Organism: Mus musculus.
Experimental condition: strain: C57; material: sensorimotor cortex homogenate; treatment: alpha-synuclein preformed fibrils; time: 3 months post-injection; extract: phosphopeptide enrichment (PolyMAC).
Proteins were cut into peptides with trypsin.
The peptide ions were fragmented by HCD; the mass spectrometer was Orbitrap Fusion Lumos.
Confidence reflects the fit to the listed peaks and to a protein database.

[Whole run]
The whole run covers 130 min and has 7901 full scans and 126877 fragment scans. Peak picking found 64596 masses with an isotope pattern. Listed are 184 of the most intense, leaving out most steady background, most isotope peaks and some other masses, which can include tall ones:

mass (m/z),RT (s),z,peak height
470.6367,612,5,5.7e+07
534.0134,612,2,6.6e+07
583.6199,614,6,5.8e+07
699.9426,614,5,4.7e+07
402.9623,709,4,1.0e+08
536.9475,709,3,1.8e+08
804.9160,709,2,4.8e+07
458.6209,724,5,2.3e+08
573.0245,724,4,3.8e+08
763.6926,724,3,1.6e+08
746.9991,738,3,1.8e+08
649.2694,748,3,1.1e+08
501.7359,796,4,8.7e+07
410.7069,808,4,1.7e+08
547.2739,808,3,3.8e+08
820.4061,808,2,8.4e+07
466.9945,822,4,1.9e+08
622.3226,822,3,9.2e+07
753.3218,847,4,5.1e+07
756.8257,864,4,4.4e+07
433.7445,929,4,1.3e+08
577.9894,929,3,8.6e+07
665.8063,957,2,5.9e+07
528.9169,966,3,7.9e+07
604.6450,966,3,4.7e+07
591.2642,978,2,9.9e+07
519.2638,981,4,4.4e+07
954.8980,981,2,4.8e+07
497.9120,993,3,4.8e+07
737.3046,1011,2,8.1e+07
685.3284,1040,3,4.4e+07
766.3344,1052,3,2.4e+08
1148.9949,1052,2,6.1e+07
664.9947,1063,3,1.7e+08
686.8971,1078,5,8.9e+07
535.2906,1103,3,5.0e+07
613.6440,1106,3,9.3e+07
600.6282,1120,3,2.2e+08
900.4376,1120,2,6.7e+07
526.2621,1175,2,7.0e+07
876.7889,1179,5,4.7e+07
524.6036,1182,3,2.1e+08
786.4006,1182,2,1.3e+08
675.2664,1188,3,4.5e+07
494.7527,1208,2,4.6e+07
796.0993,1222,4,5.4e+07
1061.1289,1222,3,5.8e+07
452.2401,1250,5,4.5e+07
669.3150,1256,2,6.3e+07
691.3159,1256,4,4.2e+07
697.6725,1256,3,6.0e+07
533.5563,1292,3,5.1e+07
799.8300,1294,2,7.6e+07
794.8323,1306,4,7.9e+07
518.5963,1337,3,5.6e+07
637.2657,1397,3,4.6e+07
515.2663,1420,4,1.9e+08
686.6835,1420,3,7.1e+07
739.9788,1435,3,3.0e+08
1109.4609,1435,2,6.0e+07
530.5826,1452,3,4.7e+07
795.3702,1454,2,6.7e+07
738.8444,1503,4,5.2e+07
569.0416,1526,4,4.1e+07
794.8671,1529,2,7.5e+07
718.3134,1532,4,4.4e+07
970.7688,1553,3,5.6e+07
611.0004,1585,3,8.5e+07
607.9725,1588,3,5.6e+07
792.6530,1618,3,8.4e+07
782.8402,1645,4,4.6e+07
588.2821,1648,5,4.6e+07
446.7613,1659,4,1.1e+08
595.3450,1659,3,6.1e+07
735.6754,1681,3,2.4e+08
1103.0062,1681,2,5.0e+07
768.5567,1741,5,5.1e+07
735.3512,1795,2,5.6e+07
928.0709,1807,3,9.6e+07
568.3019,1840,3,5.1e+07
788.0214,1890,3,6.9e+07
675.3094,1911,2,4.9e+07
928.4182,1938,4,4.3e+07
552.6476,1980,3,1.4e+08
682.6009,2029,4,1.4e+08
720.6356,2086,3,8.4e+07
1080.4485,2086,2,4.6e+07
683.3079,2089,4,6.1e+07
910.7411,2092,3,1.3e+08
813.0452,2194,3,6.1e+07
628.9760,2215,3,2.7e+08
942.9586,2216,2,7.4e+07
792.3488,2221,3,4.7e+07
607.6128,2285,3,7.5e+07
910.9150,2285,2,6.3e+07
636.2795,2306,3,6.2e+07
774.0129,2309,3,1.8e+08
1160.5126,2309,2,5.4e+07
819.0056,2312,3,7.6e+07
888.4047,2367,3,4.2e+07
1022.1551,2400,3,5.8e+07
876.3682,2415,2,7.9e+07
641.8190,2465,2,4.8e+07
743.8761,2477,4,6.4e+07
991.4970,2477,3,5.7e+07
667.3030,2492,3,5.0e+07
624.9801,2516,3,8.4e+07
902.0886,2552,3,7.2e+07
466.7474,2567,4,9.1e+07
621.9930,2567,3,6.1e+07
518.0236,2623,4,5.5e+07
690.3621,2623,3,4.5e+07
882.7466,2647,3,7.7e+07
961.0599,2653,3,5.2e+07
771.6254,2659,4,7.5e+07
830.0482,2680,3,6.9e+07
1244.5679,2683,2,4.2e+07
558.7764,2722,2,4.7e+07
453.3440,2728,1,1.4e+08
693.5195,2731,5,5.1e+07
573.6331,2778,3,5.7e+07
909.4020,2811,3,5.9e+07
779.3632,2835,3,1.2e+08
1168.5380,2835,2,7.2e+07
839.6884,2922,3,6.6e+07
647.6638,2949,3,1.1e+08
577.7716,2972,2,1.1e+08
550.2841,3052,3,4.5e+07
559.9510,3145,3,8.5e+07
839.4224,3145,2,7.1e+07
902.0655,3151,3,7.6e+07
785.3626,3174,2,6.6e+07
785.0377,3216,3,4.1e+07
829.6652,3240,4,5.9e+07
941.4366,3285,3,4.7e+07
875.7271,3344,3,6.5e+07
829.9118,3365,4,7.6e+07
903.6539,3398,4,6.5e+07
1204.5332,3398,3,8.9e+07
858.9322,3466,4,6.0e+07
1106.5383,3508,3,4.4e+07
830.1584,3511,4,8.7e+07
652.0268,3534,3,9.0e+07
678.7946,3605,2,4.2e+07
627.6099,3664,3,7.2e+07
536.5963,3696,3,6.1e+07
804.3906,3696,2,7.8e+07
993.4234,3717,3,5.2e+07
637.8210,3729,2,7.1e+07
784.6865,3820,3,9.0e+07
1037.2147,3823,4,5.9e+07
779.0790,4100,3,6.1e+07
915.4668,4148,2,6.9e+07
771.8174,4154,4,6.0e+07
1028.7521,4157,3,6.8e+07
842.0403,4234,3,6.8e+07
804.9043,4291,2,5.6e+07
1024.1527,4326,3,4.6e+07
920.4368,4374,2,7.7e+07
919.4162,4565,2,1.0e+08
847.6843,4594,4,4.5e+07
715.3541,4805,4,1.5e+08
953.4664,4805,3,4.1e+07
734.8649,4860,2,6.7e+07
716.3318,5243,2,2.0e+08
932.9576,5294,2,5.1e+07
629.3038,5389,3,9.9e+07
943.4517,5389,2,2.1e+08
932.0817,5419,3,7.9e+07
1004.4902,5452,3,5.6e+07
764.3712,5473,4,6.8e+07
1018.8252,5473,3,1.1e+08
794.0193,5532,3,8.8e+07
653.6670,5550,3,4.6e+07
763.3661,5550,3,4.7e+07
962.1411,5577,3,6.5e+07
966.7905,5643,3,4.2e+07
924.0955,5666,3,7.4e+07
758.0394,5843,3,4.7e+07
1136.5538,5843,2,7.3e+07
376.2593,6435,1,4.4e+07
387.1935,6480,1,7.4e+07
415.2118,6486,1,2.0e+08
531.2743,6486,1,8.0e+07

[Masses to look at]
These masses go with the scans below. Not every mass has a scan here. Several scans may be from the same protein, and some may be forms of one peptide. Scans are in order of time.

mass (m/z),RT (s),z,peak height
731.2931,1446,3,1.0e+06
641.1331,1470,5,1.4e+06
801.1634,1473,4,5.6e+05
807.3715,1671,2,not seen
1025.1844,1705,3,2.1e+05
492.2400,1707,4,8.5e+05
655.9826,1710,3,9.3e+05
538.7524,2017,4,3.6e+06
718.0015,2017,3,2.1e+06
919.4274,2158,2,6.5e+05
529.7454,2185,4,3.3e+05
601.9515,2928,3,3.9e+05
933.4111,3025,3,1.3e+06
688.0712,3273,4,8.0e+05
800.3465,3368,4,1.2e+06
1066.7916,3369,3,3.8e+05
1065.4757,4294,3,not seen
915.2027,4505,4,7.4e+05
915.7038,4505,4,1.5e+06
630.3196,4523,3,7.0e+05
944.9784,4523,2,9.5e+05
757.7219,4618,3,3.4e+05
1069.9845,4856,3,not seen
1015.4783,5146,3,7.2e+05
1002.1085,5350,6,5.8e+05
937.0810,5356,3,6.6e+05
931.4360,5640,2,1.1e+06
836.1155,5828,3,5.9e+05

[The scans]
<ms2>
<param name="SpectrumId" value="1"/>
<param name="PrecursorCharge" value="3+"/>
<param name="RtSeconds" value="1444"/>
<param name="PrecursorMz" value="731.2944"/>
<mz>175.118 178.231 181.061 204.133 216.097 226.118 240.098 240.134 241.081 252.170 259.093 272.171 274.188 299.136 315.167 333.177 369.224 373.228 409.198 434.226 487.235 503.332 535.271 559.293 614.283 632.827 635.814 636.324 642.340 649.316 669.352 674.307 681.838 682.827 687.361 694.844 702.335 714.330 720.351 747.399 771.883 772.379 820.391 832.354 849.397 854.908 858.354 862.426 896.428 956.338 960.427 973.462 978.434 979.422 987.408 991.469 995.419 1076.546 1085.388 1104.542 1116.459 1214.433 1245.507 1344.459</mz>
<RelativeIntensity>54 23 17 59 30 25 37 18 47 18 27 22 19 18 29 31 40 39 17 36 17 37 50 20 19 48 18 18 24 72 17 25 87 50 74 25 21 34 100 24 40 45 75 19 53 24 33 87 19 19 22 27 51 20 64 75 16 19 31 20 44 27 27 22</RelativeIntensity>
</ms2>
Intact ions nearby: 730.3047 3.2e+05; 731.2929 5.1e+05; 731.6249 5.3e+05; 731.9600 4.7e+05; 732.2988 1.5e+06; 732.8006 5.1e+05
What each peak is:
  204.13 y2
  333.18 y3
  434.23 y4
  535.27 y5
  649.32 y6
  720.35 y7
  849.40 y8
  978.43 y9
  373.23 b3
  559.29 b5
  674.31 b6
  956.34 b8
  1085.39 b9
  1214.43 b10
  315.17 y3-H2O
  702.34 y7-H2O
  832.35 y8-NH3
  960.43 y9-H2O
  858.35 b8-H3PO4
  987.41 b9-H3PO4
  1116.46 b10-H3PO4
  1245.51 b11-H3PO4
Top hit: KMLGEDS[+79.9663]DEEEEANTTEGK [0.99]
From: Solute carrier family 4 (anion exchanger), member 1, adaptor protein (Slc4a1ap, E9PX68)

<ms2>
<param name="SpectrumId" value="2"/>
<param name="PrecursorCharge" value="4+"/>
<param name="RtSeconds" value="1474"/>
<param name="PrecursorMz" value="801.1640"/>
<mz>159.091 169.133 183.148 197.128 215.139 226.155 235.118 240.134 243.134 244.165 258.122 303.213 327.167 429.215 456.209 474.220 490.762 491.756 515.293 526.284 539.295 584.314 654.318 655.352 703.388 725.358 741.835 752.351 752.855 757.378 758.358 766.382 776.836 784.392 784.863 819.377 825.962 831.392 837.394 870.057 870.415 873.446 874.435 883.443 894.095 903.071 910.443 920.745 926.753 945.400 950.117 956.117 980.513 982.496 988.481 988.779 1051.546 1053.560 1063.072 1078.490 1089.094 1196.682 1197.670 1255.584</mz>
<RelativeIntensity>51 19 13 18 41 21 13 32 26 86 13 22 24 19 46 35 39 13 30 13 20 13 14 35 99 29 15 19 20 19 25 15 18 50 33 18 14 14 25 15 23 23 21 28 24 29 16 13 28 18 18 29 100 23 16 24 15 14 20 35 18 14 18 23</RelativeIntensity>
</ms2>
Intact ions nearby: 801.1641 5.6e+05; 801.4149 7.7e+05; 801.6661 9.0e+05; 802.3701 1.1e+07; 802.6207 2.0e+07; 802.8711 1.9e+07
What each peak is:
  303.21 y2
  515.29 y4
  1078.49 y9
  766.38 y14++
  474.22 b4
  584.31 y5-H3PO4
  655.35 y6-H3PO4
  784.39 y7-H3PO4
  980.51 y9-H3PO4
  490.76 y9-H3PO4++
  1051.55 y10-H3PO4
  526.28 y10-H3PO4++
  757.38 y14-H2O++
  327.17 b3-H2O
  456.21 b4-H2O
  1053.56 b20-H2O++
  240.13 internal AAP
Top hit: ESKEPTQKPSPHPVKPLTAAPVEAS[+79.9663]PDRK [0.90]
From: Rab11 family-interacting protein 5 (Rab11fip5, Q8R361)

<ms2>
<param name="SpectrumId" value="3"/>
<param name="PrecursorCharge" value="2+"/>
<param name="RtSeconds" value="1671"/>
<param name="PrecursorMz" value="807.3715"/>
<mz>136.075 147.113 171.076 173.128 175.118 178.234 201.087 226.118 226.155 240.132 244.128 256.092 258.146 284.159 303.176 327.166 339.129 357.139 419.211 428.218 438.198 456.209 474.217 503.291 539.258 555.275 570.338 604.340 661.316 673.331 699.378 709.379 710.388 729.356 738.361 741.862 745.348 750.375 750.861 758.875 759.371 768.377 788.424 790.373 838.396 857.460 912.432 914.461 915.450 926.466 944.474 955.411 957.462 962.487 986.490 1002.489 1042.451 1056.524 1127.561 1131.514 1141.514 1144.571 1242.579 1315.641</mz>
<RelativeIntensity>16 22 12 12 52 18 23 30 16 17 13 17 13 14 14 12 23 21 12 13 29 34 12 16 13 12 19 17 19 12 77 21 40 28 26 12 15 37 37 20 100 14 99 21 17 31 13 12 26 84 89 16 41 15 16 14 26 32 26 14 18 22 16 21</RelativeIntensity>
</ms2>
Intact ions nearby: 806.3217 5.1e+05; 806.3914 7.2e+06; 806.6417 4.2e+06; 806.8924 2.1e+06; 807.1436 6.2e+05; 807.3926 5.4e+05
What each peak is:
  175.12 y1
  303.18 y2
  503.29 y4
  604.34 y5
  788.42 y7
  955.41 y8
  1042.45 y9
  1141.51 y10
  1242.58 y11
  944.47 y9-H3PO4
  1144.57 y11-H3PO4
  456.21 b5-NH3
  555.28 b6-NH3
  912.43 b10-H3PO4
Top hit: VNGTTVSS[+79.9663]PSTSLQR [0.85]
From: Dystrophin (Dmd, P11531)

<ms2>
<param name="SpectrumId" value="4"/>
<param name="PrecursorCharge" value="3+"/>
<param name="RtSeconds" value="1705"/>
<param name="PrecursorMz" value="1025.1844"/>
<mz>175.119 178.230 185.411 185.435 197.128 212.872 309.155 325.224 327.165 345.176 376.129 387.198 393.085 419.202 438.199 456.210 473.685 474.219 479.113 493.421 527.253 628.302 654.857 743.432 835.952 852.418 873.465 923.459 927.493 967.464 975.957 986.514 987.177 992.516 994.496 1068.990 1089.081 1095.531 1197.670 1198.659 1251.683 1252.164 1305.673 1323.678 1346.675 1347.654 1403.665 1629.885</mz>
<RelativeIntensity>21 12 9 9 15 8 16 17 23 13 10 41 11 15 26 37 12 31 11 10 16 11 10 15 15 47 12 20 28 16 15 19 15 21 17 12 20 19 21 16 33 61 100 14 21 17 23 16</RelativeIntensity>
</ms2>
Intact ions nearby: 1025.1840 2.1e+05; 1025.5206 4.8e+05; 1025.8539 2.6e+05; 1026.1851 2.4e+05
Against scan 2, the neutral mass is about 128.10 Da lighter. Recurring here: scan 2's b4. Moved by the same mass: that scan's y2 to 175.12 (y1 here), y4 to 387.20 (y3 here).
What each peak is:
  175.12 y1
  387.20 y3
  1403.67 y13
  345.18 b3
  474.22 b4
  1346.68 b12
  835.95 b15++
  527.25 y5-H3PO4
  852.42 y8-H3PO4
  923.46 y9-H3PO4
  994.50 y10-H3PO4
  1305.67 y13-H3PO4
  1629.89 y16-H3PO4
  327.17 b3-H2O
  456.21 b4-H2O
  1095.53 b10-NH3
  1251.68 b24-H2O++
  1252.16 b24-NH3++
  992.52 precursor-H3PO4+++
  197.13 internal PV
  325.22 internal PVK
  419.20 internal PSPH
Top hit: ESKEPTQKPSPHPVKPLTAAPVEAS[+79.9663]PDR [0.90]
From: Rab11 family-interacting protein 5 (Rab11fip5, Q8R361)

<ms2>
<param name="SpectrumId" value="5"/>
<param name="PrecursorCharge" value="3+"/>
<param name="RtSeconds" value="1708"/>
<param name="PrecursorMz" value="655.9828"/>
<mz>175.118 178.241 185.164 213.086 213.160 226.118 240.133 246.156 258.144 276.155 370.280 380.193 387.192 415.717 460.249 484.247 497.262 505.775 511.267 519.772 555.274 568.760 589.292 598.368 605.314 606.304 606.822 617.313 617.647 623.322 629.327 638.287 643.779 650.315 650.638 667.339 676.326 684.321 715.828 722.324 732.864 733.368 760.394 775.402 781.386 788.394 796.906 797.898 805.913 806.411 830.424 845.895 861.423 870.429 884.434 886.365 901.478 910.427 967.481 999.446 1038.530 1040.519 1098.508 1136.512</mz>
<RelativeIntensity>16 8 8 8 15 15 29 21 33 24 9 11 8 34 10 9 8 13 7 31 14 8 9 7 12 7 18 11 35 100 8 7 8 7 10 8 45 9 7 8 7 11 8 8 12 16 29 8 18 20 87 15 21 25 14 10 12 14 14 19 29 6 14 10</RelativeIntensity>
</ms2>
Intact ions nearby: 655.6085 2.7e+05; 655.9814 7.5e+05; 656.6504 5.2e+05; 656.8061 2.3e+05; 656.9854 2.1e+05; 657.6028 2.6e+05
What each peak is:
  276.16 y2
  605.31 y5
  733.37 y6
  830.42 y7
  415.72 y7++
  967.48 y8
  484.25 y8++
  258.14 b2
  886.37 b7
  999.45 b8
  1136.51 b9
  568.76 b9++
  845.90 b14++
  387.19 y3-H2O
  805.91 y14-H3PO4++
  870.43 y15-H3PO4++
  240.13 b2-H2O
  788.39 b7-H3PO4
  901.48 b8-H3PO4
  1038.53 b9-H3PO4
  519.77 b9-H3PO4++
  715.83 b12-H2O++
  796.91 b14-H3PO4++
  861.42 b15-H3PO4++
  623.32 precursor-H3PO4+++
  226.12 internal PQ
  555.27 internal PQSIE
  684.32 internal PQSIEE
  806.41 y14-H3PO4++ M+1
Top hit: KEGS[+79.9663]KEFIHPQSIEEK [0.99]
From: Arginyl-tRNA--protein transferase 1 (Ate1, Q9Z2A5)

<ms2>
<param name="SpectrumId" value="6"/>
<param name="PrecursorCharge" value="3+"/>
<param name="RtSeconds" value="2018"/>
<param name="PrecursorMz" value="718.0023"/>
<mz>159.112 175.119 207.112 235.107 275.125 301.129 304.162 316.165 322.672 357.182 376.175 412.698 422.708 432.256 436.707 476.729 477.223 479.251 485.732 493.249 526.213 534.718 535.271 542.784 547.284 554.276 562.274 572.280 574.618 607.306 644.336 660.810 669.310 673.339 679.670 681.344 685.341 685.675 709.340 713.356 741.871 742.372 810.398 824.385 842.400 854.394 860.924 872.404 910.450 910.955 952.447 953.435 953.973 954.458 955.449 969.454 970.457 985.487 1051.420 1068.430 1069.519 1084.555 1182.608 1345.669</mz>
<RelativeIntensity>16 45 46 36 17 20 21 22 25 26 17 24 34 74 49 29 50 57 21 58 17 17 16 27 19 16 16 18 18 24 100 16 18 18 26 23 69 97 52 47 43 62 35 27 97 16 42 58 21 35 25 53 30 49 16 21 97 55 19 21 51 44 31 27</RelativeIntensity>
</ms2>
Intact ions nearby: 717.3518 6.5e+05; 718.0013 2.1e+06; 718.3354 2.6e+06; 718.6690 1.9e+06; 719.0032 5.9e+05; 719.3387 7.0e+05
What each peak is:
  175.12 y1
  304.16 y2
  432.26 y3
  547.28 y4
  644.34 y5
  322.67 y5++
  1068.43 y8
  534.72 y8++
  235.11 b2
  572.28 b5
  709.34 b6
  872.40 b7
  436.71 b7++
  985.49 b8
  493.25 b8++
  1084.56 b9
  542.78 b9++
  713.36 y6-H3PO4
  357.18 y6-H3PO4++
  842.40 y7-H3PO4
  970.46 y8-H3PO4
  485.73 y8-H3PO4++
  526.21 y8-NH3++
  1069.52 y9-H3PO4
  535.27 y9-H3PO4++
  1182.61 y10-H3PO4
  1345.67 y11-H3PO4
  673.34 y11-H3PO4++
  741.87 y12-H3PO4++
  810.40 y13-H3PO4++
  860.92 y14-H3PO4++
  910.45 y15-H3PO4++
  953.97 y16-H3PO4++
  316.17 b3-H2O
  554.28 b5-H2O
  854.39 b7-H2O
  207.11 a2
  681.34 a6
  685.34 precursor-H3PO4+++
  275.13 internal HH
  301.13 internal HY
  376.18 internal THH
  685.68 precursor-H3PO4+++ M+1
  742.37 y12-H3PO4++ M+1
  910.96 y15-H3PO4++ M+1
Top hit: FSVTHHYLVQES[+79.9663]PDKER [0.99]
From: Rab3 GTPase-activating protein catalytic subunit (Rab3gap1, Q80UJ7)

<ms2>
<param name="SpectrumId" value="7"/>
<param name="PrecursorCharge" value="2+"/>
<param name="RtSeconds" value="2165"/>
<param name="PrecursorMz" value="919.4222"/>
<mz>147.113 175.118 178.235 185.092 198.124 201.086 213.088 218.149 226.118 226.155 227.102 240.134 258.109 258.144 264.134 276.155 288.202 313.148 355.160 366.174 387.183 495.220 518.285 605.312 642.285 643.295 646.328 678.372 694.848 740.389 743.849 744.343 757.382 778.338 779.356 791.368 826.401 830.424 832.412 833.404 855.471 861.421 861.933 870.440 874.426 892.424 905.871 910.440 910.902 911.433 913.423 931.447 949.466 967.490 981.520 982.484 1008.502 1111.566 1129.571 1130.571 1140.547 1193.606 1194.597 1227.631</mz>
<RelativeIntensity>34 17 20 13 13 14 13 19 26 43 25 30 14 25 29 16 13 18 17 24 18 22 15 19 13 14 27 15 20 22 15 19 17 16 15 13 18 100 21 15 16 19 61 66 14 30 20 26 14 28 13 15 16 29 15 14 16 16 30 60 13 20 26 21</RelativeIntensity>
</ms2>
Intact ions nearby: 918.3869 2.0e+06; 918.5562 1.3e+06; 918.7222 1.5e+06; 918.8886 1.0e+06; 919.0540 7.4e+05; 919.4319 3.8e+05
Compared with scan 5, this peptide measures about 128.10 Da lighter. The peaks in common include that scan's y2, y5, y7 and y8.
What each peak is:
  147.11 y1
  276.16 y2
  518.29 y4
  605.31 y5
  830.42 y7
  967.49 y8
  1227.63 y10
  258.14 y2-H2O
  387.18 y3-H2O
  949.47 y8-H2O
  910.44 b8-H3PO4
  870.44 precursor-H3PO4++
  910.90 precursor-NH3++
  313.15 internal PQS
Top hit: EGS[+79.9663]KEFIHPQSIEEK [0.99]
From: Arginyl-tRNA--protein transferase 1 (Ate1, Q9Z2A5)

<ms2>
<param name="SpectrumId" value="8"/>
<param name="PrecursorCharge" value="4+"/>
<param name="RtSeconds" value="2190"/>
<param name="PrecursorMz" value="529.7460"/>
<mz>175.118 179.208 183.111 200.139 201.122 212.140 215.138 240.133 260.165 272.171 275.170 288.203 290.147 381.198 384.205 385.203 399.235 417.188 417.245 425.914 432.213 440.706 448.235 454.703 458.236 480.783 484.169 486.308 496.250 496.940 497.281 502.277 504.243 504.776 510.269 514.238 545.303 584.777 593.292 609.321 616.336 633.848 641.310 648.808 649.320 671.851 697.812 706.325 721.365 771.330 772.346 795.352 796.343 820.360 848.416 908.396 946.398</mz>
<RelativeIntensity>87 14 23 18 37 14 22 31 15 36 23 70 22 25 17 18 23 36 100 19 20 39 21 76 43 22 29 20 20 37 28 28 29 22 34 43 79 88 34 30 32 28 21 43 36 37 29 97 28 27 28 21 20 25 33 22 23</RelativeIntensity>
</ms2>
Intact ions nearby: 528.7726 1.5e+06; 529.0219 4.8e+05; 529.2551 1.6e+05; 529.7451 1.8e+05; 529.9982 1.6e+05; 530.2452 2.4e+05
What each peak is:
  175.12 y1
  288.20 y2
  417.25 y3
  545.30 y4
  820.36 y6
  771.33 b6
  908.40 b7
  454.70 b7++
  584.78 b9++
  648.81 b10++
  706.33 b11++
  399.24 y3-H2O
  697.81 b11-NH3++
  504.24 internal FLQD
Top hit: DNREQQHFLQDC[+57.0215]QELR [0.99]
From: Spectrin beta chain (Sptbn2, Q68FG2)

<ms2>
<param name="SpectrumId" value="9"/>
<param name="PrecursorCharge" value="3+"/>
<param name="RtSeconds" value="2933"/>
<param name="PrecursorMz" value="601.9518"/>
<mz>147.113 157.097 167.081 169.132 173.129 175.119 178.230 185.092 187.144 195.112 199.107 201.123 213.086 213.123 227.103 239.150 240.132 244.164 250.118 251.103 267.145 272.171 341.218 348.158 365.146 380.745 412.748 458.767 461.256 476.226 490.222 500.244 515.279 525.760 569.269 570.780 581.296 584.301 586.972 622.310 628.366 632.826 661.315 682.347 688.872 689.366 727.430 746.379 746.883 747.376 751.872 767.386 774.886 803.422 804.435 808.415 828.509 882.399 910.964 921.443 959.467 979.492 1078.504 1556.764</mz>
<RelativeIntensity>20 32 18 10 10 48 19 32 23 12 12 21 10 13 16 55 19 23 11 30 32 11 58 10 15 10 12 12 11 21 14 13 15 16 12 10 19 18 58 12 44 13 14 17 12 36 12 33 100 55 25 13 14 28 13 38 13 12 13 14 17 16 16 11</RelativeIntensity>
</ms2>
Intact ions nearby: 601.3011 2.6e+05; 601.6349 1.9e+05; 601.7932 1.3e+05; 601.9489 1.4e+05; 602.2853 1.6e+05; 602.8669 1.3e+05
What each peak is:
  147.11 y1
  244.16 y2
  341.22 y3
  515.28 y5
  628.37 y6
  727.43 y7
  412.75 y8++
  185.09 b2
  167.08 b2-H2O
  1078.50 b11-H3PO4
  157.10 a2
Top hit: SPSDLS[+79.9663]PESPVLSSPPK [0.50]; or SPSDLSPES[+79.9663]PVLSSPPK [0.35]; or S[+79.9663]PSDLSPESPVLSSPPK [0.10]
Same sequence; the site is what is uncertain.
From: Stathmin-3 (Stmn3, O70166)

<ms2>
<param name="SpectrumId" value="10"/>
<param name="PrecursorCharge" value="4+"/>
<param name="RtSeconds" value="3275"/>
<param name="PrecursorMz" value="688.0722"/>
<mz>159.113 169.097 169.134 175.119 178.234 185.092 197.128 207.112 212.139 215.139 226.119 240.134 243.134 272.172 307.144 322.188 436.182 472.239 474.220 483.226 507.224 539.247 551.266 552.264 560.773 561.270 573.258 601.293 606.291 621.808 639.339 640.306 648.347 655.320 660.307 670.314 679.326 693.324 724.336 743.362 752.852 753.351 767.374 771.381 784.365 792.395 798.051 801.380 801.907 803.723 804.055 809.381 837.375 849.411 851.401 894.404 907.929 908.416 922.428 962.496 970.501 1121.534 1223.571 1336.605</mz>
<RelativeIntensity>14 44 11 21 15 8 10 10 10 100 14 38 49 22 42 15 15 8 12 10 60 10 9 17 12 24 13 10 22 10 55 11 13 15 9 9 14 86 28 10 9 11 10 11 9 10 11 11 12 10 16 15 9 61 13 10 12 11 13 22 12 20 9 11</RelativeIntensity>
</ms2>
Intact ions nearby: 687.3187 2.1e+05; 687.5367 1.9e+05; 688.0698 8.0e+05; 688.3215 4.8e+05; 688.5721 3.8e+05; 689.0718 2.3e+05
What each peak is:
  307.14 y2
  436.18 y3
  507.22 y4
  606.29 y5
  693.32 y6
  792.40 y7
  849.41 y8
  962.50 y9
  1336.61 y12
  801.38 y14++
  243.13 b2
  660.31 y12-NH3++
  215.14 a2
  169.10 internal PA
  240.13 internal PAA
Top hit: LEPAASSLS[+79.9663]PDHKNMEIGVSVAEC[+57.0215]K [0.70]; or LEPAASS[+79.9663]LSPDHKNMEIGVSVAEC[+57.0215]K [0.15]; or LEPAAS[+79.9663]SLSPDHKNMEIGVSVAEC[+57.0215]K [0.10]
Same sequence; the site is what is uncertain.
From: PALM2-AKAP2 fusion protein (Pakap, O54931)

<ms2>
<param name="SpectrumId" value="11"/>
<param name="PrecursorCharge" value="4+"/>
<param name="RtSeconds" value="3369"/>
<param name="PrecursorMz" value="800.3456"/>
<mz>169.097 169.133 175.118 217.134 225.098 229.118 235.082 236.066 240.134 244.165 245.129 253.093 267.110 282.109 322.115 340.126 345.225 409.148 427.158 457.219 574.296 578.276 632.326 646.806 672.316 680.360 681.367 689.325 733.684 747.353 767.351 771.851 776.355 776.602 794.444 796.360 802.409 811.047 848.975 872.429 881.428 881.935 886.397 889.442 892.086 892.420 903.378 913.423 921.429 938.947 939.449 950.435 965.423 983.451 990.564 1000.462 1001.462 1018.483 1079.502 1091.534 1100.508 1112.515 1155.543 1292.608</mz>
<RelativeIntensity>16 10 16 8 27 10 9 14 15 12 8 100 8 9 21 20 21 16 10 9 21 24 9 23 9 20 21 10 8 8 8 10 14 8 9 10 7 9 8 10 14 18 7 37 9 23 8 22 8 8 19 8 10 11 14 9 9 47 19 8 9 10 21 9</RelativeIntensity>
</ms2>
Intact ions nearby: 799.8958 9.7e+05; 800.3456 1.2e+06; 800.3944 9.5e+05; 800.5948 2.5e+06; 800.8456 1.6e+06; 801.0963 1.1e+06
What each peak is:
  175.12 y1
  345.23 y3
  574.30 y5
  689.33 y6
  802.41 y7
  889.44 y8
  1018.48 y9
  1155.54 y10
  578.28 y10++
  1292.61 y11
  646.81 y11++
  881.43 y16++
  938.95 y17++
  253.09 b2
  340.13 b3
  427.16 b4
  1001.46 y9-NH3
  872.43 y16-H2O++
  235.08 b2-H2O
  322.12 b3-H2O
  409.15 b4-H2O
  225.10 a2
  217.13 internal PF-CO
  229.12 internal LD
  245.13 internal PF
  267.11 internal HE
  881.94 y16++ M+1
Top hit: DHSSPFY[+79.9663]SPSHN[+0.9840]GLLADHHESLDNDVAR [0.50]; or DHSSPFYS[+79.9663]PSHNGLLADHHESLDNDVAR picked at isotope +1 [0.35]
From: PALM2-AKAP2 fusion protein (Pakap, O54931)

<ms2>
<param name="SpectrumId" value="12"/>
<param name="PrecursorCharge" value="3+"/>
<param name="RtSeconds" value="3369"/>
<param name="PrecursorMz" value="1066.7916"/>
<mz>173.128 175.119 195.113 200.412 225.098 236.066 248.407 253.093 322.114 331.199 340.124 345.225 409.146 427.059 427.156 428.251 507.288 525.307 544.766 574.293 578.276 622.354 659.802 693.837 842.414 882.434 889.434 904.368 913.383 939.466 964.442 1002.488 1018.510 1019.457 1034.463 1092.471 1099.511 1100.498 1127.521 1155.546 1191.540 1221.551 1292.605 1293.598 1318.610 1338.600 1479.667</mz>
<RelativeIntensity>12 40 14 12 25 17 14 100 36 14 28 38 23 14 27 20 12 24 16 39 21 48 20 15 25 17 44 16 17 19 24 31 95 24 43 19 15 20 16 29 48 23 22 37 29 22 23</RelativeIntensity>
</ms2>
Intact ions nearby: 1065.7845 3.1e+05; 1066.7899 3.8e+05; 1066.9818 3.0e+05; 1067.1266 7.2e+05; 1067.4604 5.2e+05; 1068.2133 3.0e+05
What each peak is:
  175.12 y1
  345.23 y3
  574.29 y5
  889.43 y8
  1155.55 y10
  578.28 y10++
  1292.61 y11
  1099.51 y20++
  253.09 b2
  340.12 b3
  427.16 b4
  322.11 b3-H2O
  409.15 b4-H2O
  225.10 a2
Top hit: DHSSPFY[+79.9663]SPSHN[+0.9840]GLLADHHESLDNDVAR [0.80]; or DHSSPFYS[+79.9663]PSHNGLLADHHESLDNDVAR picked at isotope +1 [0.05]
From: PALM2-AKAP2 fusion protein (Pakap, O54931)

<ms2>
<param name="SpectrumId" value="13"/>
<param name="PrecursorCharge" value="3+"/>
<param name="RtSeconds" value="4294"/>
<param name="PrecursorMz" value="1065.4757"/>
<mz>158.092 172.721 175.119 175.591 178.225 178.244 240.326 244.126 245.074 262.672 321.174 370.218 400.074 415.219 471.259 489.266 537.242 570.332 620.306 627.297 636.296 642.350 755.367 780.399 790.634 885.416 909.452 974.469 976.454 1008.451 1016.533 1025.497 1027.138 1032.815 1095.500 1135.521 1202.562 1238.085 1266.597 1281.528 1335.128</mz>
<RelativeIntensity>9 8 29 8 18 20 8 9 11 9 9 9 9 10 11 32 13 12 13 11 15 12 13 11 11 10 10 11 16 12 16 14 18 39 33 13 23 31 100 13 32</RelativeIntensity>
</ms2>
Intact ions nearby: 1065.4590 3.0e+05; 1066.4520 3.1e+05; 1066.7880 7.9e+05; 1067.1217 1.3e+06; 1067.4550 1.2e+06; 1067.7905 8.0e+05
What each peak is:
  175.12 y1
  636.30 y5
  1281.53 y10
  1095.50 y19++
  1202.56 y21++
  1238.09 y22++
  1266.60 y23++
  1335.13 y24++
  158.09 y1-NH3
  1032.82 precursor-H3PO4+++
Top hit: S[+79.9663]SEAAHGATLPTRGPELSAQEQMEGMLC[+57.0215]R [0.65]; or SS[+79.9663]EAAHGATLPTRGPELSAQEQMEGMLC[+57.0215]R [0.25]
Same sequence; the site is what is uncertain.
From: Spectrin beta chain (Sptbn2, Q68FG2)

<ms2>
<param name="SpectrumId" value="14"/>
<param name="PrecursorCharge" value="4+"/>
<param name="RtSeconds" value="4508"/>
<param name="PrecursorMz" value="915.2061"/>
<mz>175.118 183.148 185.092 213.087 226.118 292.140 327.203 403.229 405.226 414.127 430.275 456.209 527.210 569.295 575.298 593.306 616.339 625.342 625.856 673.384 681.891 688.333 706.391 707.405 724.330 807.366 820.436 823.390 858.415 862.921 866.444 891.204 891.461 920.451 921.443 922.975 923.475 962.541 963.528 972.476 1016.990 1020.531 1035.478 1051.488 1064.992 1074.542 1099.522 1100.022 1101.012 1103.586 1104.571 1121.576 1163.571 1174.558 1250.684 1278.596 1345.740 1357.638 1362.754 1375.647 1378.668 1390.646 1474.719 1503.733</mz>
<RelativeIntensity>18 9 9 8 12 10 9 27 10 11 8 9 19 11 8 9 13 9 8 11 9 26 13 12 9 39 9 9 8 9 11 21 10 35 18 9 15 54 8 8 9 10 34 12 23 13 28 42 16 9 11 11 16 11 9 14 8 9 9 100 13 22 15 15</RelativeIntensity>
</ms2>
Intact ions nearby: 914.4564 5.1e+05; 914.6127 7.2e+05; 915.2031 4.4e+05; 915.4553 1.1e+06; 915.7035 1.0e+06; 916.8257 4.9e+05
What each peak is:
  175.12 y1
  403.23 y3
  807.37 y7
  920.45 y8
  1035.48 y9
  1163.57 y10
  1278.60 y11
  1375.65 y12
  688.33 y12++
  1474.72 y13
  405.23 b4
  593.31 b6
  706.39 b7
  625.34 b12++
  1362.75 b13
  681.89 b13++
  1357.64 y12-H2O
  1099.52 y20-H3PO4++
  575.30 b6-H2O
  1103.59 b11-H2O
  1104.57 b11-NH3
  616.34 b12-H2O++
  1345.74 b13-NH3
  673.38 b13-NH3++
  922.98 b18-H3PO4++
  183.15 a2
  185.09 internal PS
  213.09 internal PD
  292.14 internal PGH
  456.21 internal PDKD
  569.30 internal PDKDL
  923.48 b18-H3PO4++ M+1
  1100.02 y20-H3PO4++ M+1
Top hit: LPGHSTILNSTKLPSS[+79.9663]DNLQVPDKDLGTMDVER [0.60]; or LPGHSTILNSTKLPS[+79.9663]SDNLQVPDKDLGTMDVER [0.40]
Same sequence; the site is what is uncertain.
From: Muscarinic acetylcholine receptor M3 (Chrm3, Q9ERZ3)
Apparently also in the isolation window: GVGIISEGNETVEDIAAR [z=2] - b4 327.20, y4 430.28, y13 1390.65, y14 1503.73

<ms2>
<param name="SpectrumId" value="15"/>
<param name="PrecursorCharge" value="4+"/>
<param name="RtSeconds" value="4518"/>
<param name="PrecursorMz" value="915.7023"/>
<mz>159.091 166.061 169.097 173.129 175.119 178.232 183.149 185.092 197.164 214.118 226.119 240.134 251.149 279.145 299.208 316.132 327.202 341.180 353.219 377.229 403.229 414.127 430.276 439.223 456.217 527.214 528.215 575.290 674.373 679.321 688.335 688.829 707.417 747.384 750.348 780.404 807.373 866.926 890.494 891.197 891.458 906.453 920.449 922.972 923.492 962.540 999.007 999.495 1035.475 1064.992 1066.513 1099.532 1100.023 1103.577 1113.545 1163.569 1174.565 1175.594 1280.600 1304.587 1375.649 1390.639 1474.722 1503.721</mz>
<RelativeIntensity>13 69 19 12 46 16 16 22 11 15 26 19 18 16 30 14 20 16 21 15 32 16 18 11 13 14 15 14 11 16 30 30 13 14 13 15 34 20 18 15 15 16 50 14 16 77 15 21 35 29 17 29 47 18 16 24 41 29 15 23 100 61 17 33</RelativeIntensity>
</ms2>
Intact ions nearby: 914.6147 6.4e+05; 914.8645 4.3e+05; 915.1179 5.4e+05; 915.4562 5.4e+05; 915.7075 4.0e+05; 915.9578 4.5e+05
What each peak is:
  175.12 y1
  403.23 y3
  750.35 y6
  920.45 y8
  1035.48 y9
  1163.57 y10
  1375.65 y12
  688.34 y12++
  1474.72 y13
  679.32 y12-H2O++
  906.45 y16-H2O++
  1100.02 y20-NH3++
  575.29 b6-H3PO4
  1103.58 b11-H3PO4
  922.97 b18-H3PO4++
  183.15 a2
  341.18 internal PDK
Top hit: LPGHS[+79.9663]TILNSTKLPSSDNLQVPDKDLGTMDVER picked at isotope +2 [0.25]; or LPGHSTILNSTKLPS[+79.9663]SDNLQVPDKDLGTMDVER picked at isotope +2 [0.20]; or LPGHST[+79.9663]ILNSTKLPSSDNLQVPDKDLGTMDVER picked at isotope +2 [0.15]; or LPGHSTILNSTKLPSS[+79.9663]DNLQVPDKDLGTMDVER picked at isotope +2 [0.15]
Same sequence; the site is what is uncertain.
From: Muscarinic acetylcholine receptor M3 (Chrm3, Q9ERZ3), if the peptide is right

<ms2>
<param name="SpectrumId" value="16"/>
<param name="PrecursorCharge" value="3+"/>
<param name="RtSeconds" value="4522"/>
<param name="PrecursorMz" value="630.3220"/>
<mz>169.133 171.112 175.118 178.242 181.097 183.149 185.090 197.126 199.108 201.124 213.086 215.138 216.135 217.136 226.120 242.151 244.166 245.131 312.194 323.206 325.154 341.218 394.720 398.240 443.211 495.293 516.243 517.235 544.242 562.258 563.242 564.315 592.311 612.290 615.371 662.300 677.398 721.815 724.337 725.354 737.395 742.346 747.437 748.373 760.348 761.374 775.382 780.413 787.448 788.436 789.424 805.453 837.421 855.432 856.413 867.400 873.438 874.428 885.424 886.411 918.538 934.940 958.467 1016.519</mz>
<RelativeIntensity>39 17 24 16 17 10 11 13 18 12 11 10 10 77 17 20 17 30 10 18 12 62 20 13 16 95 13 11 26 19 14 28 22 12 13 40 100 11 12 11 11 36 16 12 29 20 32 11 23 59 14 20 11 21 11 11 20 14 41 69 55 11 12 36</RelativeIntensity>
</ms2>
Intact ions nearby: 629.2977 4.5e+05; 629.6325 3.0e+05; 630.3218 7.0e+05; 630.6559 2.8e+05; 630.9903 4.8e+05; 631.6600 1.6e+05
What each peak is:
  244.17 y2
  341.22 y3
  171.11 y3++
  398.24 y4
  495.29 y5
  662.30 y6
  775.38 y7
  1016.52 y9
  245.13 b2
  562.26 b5
  760.35 b7
  873.44 b8
  323.21 y3-H2O
  564.32 y6-H3PO4
  677.40 y7-H3PO4
  805.45 y8-H3PO4
  885.42 y8-H2O
  886.41 y8-NH3
  443.21 y8-H2O++
  918.54 y9-H3PO4
  615.37 y12-H3PO4++
  544.24 b5-H2O
  742.35 b7-H2O
  855.43 b8-H2O
  217.14 a2
  181.10 internal PT-H2O
  185.09 internal SP
  199.11 internal PT
  215.14 internal TL
  242.15 internal LQ
  312.19 internal PTL
Top hit: IMETSPTLLQIS[+79.9663]PGPPK [0.99]
From: Rab11 family-interacting protein 5 (Rab11fip5, Q8R361)

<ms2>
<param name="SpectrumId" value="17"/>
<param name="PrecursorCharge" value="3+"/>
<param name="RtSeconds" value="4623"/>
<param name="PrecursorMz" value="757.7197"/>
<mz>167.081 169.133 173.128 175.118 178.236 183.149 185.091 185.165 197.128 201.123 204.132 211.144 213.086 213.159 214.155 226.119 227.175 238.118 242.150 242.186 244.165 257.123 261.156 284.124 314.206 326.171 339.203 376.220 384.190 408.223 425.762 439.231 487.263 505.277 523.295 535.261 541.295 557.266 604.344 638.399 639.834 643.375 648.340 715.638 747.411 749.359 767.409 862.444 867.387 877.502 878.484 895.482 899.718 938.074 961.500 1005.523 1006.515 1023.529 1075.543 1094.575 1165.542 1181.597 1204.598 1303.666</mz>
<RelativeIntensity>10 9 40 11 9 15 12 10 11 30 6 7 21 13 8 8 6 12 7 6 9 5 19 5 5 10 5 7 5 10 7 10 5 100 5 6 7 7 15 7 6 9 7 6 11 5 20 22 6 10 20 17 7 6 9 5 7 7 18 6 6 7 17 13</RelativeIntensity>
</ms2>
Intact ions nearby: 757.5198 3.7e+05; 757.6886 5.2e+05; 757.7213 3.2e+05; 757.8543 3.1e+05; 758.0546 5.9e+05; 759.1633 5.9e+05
What each peak is:
  204.13 y2
  261.16 y3
  408.22 y4
  505.28 y5
  604.34 y6
  767.41 y7
  895.48 y8
  1023.53 y9
  1094.58 y10
  1181.60 y11
  639.83 y12++
  242.15 b2
  1006.52 y9-NH3
  214.16 a2
  384.19 internal PSAQ
Top hit: QLLKTES[+79.9663]LPSAQQYVPFGGK [0.80]; or QLLKT[+79.9663]ESLPSAQQYVPFGGK [0.15]
Same sequence; the site is what is uncertain.
From: Rho guanine nucleotide exchange factor TIAM1 (Tiam1, Q60610)

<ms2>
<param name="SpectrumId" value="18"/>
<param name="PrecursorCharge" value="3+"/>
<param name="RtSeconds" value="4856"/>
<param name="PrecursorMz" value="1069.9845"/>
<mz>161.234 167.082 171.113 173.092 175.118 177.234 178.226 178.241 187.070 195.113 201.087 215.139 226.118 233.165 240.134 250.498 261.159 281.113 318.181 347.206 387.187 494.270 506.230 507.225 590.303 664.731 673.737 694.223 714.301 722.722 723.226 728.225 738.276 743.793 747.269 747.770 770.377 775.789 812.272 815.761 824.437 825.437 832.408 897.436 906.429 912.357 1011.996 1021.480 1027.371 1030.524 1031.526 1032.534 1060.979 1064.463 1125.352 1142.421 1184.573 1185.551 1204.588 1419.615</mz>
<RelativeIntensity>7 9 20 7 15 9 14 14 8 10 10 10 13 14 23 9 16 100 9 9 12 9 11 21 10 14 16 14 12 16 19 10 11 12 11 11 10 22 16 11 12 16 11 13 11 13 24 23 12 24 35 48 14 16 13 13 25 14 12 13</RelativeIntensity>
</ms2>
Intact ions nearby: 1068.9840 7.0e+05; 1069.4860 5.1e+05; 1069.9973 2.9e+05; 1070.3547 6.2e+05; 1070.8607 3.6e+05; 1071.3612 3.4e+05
What each peak is: nothing assigned
Top hit: unknown

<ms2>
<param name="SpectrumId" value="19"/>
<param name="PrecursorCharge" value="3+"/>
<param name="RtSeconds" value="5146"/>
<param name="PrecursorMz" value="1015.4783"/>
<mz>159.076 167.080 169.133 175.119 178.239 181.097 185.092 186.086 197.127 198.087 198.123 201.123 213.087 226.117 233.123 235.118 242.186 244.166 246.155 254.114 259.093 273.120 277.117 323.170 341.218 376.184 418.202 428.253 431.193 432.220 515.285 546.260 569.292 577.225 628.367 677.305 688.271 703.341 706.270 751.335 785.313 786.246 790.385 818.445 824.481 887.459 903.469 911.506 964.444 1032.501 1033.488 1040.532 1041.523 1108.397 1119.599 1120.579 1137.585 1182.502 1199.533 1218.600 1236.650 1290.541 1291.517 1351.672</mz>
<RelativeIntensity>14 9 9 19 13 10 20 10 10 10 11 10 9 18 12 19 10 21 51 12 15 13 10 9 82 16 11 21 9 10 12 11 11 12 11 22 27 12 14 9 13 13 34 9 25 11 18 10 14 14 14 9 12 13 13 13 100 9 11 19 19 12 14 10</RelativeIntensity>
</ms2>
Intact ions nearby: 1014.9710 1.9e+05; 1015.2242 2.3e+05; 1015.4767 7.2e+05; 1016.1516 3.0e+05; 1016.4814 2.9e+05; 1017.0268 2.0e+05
What each peak is:
  244.17 y2
  341.22 y3
  428.25 y4
  515.29 y5
  628.37 y6
  824.48 y8
  159.08 b2
  431.19 b5
  1119.60 y11-H3PO4
  198.09 b3-H2O
  1199.53 b22-H2O++
  1351.67 b26-H3PO4++
  273.12 internal SGQ
Top hit: ASGQSFEVILKSPSDLS[+79.9663]PES[+79.9663]PVLSSPPK picked at isotope +1 [0.35]; or ASGQSFEVILKS[+79.9663]PSDLS[+79.9663]PESPVLSSPPK picked at isotope +1 [0.30]; or ASGQSFEVILKS[+79.9663]PSDLSPES[+79.9663]PVLSSPPK picked at isotope +1 [0.10]; or ASGQSFEVILKSPS[+79.9663]DLS[+79.9663]PESPVLSSPPK picked at isotope +1 [0.05]
Same sequence; the site is what is uncertain.
From: Stathmin-3 (Stmn3, O70166), if the peptide is right

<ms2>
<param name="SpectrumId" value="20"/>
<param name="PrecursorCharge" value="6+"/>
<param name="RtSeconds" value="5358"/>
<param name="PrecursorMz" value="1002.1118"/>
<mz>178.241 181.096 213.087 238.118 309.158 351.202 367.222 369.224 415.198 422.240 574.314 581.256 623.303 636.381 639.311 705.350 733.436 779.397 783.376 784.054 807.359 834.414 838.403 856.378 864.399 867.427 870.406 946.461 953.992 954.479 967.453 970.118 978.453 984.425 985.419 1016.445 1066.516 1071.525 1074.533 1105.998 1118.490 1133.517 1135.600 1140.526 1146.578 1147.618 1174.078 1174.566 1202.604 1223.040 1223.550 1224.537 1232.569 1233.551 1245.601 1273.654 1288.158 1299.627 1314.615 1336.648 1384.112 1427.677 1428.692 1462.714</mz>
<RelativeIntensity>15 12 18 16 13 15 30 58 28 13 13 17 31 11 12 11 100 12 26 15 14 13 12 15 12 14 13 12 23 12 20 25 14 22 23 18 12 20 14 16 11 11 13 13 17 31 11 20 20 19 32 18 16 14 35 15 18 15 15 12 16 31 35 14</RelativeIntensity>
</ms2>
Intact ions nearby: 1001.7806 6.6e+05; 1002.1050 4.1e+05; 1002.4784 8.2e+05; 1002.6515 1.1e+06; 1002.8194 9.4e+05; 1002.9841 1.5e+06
What each peak is: nothing assigned
Top hit: unassigned

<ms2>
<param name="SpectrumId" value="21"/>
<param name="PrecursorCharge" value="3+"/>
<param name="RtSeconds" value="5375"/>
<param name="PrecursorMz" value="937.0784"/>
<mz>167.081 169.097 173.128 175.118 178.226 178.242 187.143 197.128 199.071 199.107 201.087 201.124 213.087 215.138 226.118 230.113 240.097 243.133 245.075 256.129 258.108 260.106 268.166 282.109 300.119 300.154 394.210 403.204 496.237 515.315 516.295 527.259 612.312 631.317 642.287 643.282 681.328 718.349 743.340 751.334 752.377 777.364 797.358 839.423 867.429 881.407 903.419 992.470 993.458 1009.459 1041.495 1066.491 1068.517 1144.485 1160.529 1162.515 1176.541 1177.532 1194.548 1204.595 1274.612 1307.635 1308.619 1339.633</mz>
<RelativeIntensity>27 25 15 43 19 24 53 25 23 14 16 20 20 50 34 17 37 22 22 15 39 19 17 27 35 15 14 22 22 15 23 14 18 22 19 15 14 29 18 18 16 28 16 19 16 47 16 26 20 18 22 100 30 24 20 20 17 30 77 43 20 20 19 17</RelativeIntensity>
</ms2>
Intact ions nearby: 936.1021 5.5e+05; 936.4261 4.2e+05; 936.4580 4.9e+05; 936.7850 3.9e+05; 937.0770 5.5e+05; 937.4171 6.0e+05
What each peak is:
  175.12 y1
  403.20 y3
  516.30 y4
  631.32 y5
  718.35 y6
  881.41 y7
  1009.46 y8
  1066.49 y9
  1194.55 y10
  1307.64 y11
  496.24 y8-H2O++
  1176.54 y10-H2O
  1177.53 y10-NH3
  199.07 b2-H2O
  300.12 b3-H2O
Top hit: [+42.0106]-SSTLS[+79.9663]PTDFDSLEIQGQYSDINNR [0.50]; or [+42.0106]-SS[+79.9663]TLSPTDFDSLEIQGQYSDINNR [0.20]; or [+42.0106]-S[+79.9663]STLSPTDFDSLEIQGQYSDINNR [0.10]; or [+42.0106]-SST[+79.9663]LSPTDFDSLEIQGQYSDINNR [0.05]
Same sequence; the site is what is uncertain.
From: Spectrin beta chain (Sptbn2, Q68FG2), if the peptide is right

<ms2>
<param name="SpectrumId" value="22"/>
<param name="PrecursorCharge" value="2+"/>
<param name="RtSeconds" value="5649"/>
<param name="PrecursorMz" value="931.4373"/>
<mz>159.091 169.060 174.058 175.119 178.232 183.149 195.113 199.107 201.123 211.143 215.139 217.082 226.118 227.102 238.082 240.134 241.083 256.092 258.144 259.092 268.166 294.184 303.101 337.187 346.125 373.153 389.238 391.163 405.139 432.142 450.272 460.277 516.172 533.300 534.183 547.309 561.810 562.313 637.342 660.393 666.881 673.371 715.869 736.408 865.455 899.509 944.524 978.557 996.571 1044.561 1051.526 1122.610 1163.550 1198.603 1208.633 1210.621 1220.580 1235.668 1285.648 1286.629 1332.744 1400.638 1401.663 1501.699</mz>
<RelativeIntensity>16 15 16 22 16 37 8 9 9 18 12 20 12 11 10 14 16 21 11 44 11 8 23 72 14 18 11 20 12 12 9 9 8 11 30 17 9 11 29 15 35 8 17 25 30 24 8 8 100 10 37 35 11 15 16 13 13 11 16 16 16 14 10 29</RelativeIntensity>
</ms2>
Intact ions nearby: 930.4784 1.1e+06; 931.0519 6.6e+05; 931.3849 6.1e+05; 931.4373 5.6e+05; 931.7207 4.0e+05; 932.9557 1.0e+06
What each peak is:
  389.24 y3
  460.28 y4
  547.31 y5
  660.39 y6
  899.51 y9
  996.57 y10
  1220.58 y12
  715.87 y14++
  174.06 b1
  303.10 b2
  432.14 b3
  258.14 y2-H2O
  978.56 y10-H2O
  533.30 y11-H3PO4++
  1122.61 y12-H3PO4
  561.81 y12-H3PO4++
  1332.74 y14-H3PO4
  666.88 y14-H3PO4++
  240.13 internal PAA
  268.17 internal PLG
  337.19 internal PPAA
  450.27 internal PPAAL
  562.31 y12-H3PO4++ M+1
Top hit: [+42.0106]-MEEPLGS[+79.9663]PPAALSALEK [0.99]
From: RILP-like protein 1 (Rilpl1, Q9JJC6)

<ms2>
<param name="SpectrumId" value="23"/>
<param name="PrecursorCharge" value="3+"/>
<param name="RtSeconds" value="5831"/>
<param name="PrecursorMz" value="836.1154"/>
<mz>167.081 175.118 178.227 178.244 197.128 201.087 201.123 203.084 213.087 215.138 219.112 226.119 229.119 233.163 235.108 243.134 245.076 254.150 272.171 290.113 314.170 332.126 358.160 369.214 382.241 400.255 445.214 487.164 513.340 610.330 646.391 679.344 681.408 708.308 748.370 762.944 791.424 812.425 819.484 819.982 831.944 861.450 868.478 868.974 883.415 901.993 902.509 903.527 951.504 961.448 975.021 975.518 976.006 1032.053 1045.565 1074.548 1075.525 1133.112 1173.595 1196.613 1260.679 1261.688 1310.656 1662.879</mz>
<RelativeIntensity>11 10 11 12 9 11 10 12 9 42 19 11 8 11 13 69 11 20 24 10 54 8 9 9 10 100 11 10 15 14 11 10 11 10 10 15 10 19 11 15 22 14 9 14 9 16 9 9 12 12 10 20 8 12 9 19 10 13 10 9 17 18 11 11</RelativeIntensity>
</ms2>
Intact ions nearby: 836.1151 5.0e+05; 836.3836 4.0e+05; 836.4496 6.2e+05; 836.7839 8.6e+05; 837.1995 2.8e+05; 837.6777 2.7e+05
What each peak is:
  400.26 y4
  513.34 y5
  903.53 y8
  1260.68 y11
  975.02 y17++
  243.13 b2
  314.17 b3
  445.21 b4
  215.14 a2
  254.15 internal PGV
  332.13 internal EAM
  358.16 internal IDE
  975.52 y17++ M+1
  1261.69 y11 M+1
Top hit: LEAMLFAIDEINKDNYLLPGVK [0.90]
From: Metabotropic glutamate receptor 3 (Grm3, Q9QYS2)

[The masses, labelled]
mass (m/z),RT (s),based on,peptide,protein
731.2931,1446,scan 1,KMLGEDS[+79.9663]DEEEEANTTEGK,Slc4a1ap
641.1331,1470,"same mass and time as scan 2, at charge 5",ESKEPTQKPSPHPVKPLTAAPVEAS[+79.9663]PDRK,Rab11fip5
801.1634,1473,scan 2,ESKEPTQKPSPHPVKPLTAAPVEAS[+79.9663]PDRK,Rab11fip5
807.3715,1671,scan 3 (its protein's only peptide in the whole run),VNGTTVSS[+79.9663]PSTSLQR,Dmd (rests on one peptide)
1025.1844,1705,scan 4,ESKEPTQKPSPHPVKPLTAAPVEAS[+79.9663]PDR,Rab11fip5
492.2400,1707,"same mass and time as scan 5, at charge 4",KEGS[+79.9663]KEFIHPQSIEEK,Ate1
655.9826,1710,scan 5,KEGS[+79.9663]KEFIHPQSIEEK,Ate1
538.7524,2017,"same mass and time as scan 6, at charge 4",FSVTHHYLVQES[+79.9663]PDKER,Rab3gap1
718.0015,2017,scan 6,FSVTHHYLVQES[+79.9663]PDKER,Rab3gap1
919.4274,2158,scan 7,EGS[+79.9663]KEFIHPQSIEEK,Ate1
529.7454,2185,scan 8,DNREQQHFLQDC[+57.0215]QELR,Sptbn2
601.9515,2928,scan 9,SPSDLS[+79.9663]PESPVLSSPPK (site uncertain),Stmn3
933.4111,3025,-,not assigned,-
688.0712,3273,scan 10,LEPAASSLS[+79.9663]PDHKNMEIGVSVAEC[+57.0215]K (site uncertain),Pakap
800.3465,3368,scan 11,DHSSPFY[+79.9663]SPSHN[+0.9840]GLLADHHESLDNDVAR (modification uncertain),Pakap
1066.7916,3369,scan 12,DHSSPFY[+79.9663]SPSHN[+0.9840]GLLADHHESLDNDVAR (modification uncertain),Pakap
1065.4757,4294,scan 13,S[+79.9663]SEAAHGATLPTRGPELSAQEQMEGMLC[+57.0215]R (site uncertain),Sptbn2
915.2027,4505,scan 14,LPGHSTILNSTKLPSS[+79.9663]DNLQVPDKDLGTMDVER (site uncertain),Chrm3
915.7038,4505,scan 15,LPGHS[+79.9663]TILNSTKLPSSDNLQVPDKDLGTMDVER picked at isotope +2 (only a guess),"Chrm3, if the peptide is right"
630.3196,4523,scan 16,IMETSPTLLQIS[+79.9663]PGPPK,Rab11fip5
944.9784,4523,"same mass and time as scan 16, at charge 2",IMETSPTLLQIS[+79.9663]PGPPK,Rab11fip5
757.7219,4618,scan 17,QLLKTES[+79.9663]LPSAQQYVPFGGK (site uncertain),Tiam1
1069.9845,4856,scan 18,not assigned,-
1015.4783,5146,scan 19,ASGQSFEVILKSPSDLS[+79.9663]PES[+79.9663]PVLSSPPK picked at isotope +1 (only a guess),"Stmn3, if the peptide is right"
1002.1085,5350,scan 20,not assigned,-
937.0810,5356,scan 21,[+42.0106]-SSTLS[+79.9663]PTDFDSLEIQGQYSDINNR (only a guess),"Sptbn2, if the peptide is right"
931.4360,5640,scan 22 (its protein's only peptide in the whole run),[+42.0106]-MEEPLGS[+79.9663]PPAALSALEK,Rilpl1 (rests on one peptide)
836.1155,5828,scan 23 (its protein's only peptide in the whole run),LEAMLFAIDEINKDNYLLPGVK,Grm3 (rests on one peptide)

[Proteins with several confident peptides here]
- Scans 2, 4 and 16: 3 peptides of Rab11 family-interacting protein 5 (Rab11fip5, Q8R361). These scans cover residues 506-534 and 629-645 of its 645 residues.
- Scans 5 and 7: 2 peptides of Arginyl-tRNA--protein transferase 1 (Ate1, Q9Z2A5). These scans cover residues 163-178 of its 516 residues.
- Scans 8 and 13: 2 peptides of Spectrin beta chain (Sptbn2, Q68FG2). These scans cover residues 1276-1291 and 2199-2227 of its 2388 residues. Scan 21 may belong here too.
- Scans 10, 11 and 12: 2 peptides of PALM2-AKAP2 fusion protein (Pakap, O54931). These scans cover residues 183-207 and 220-247 of its 1089 residues.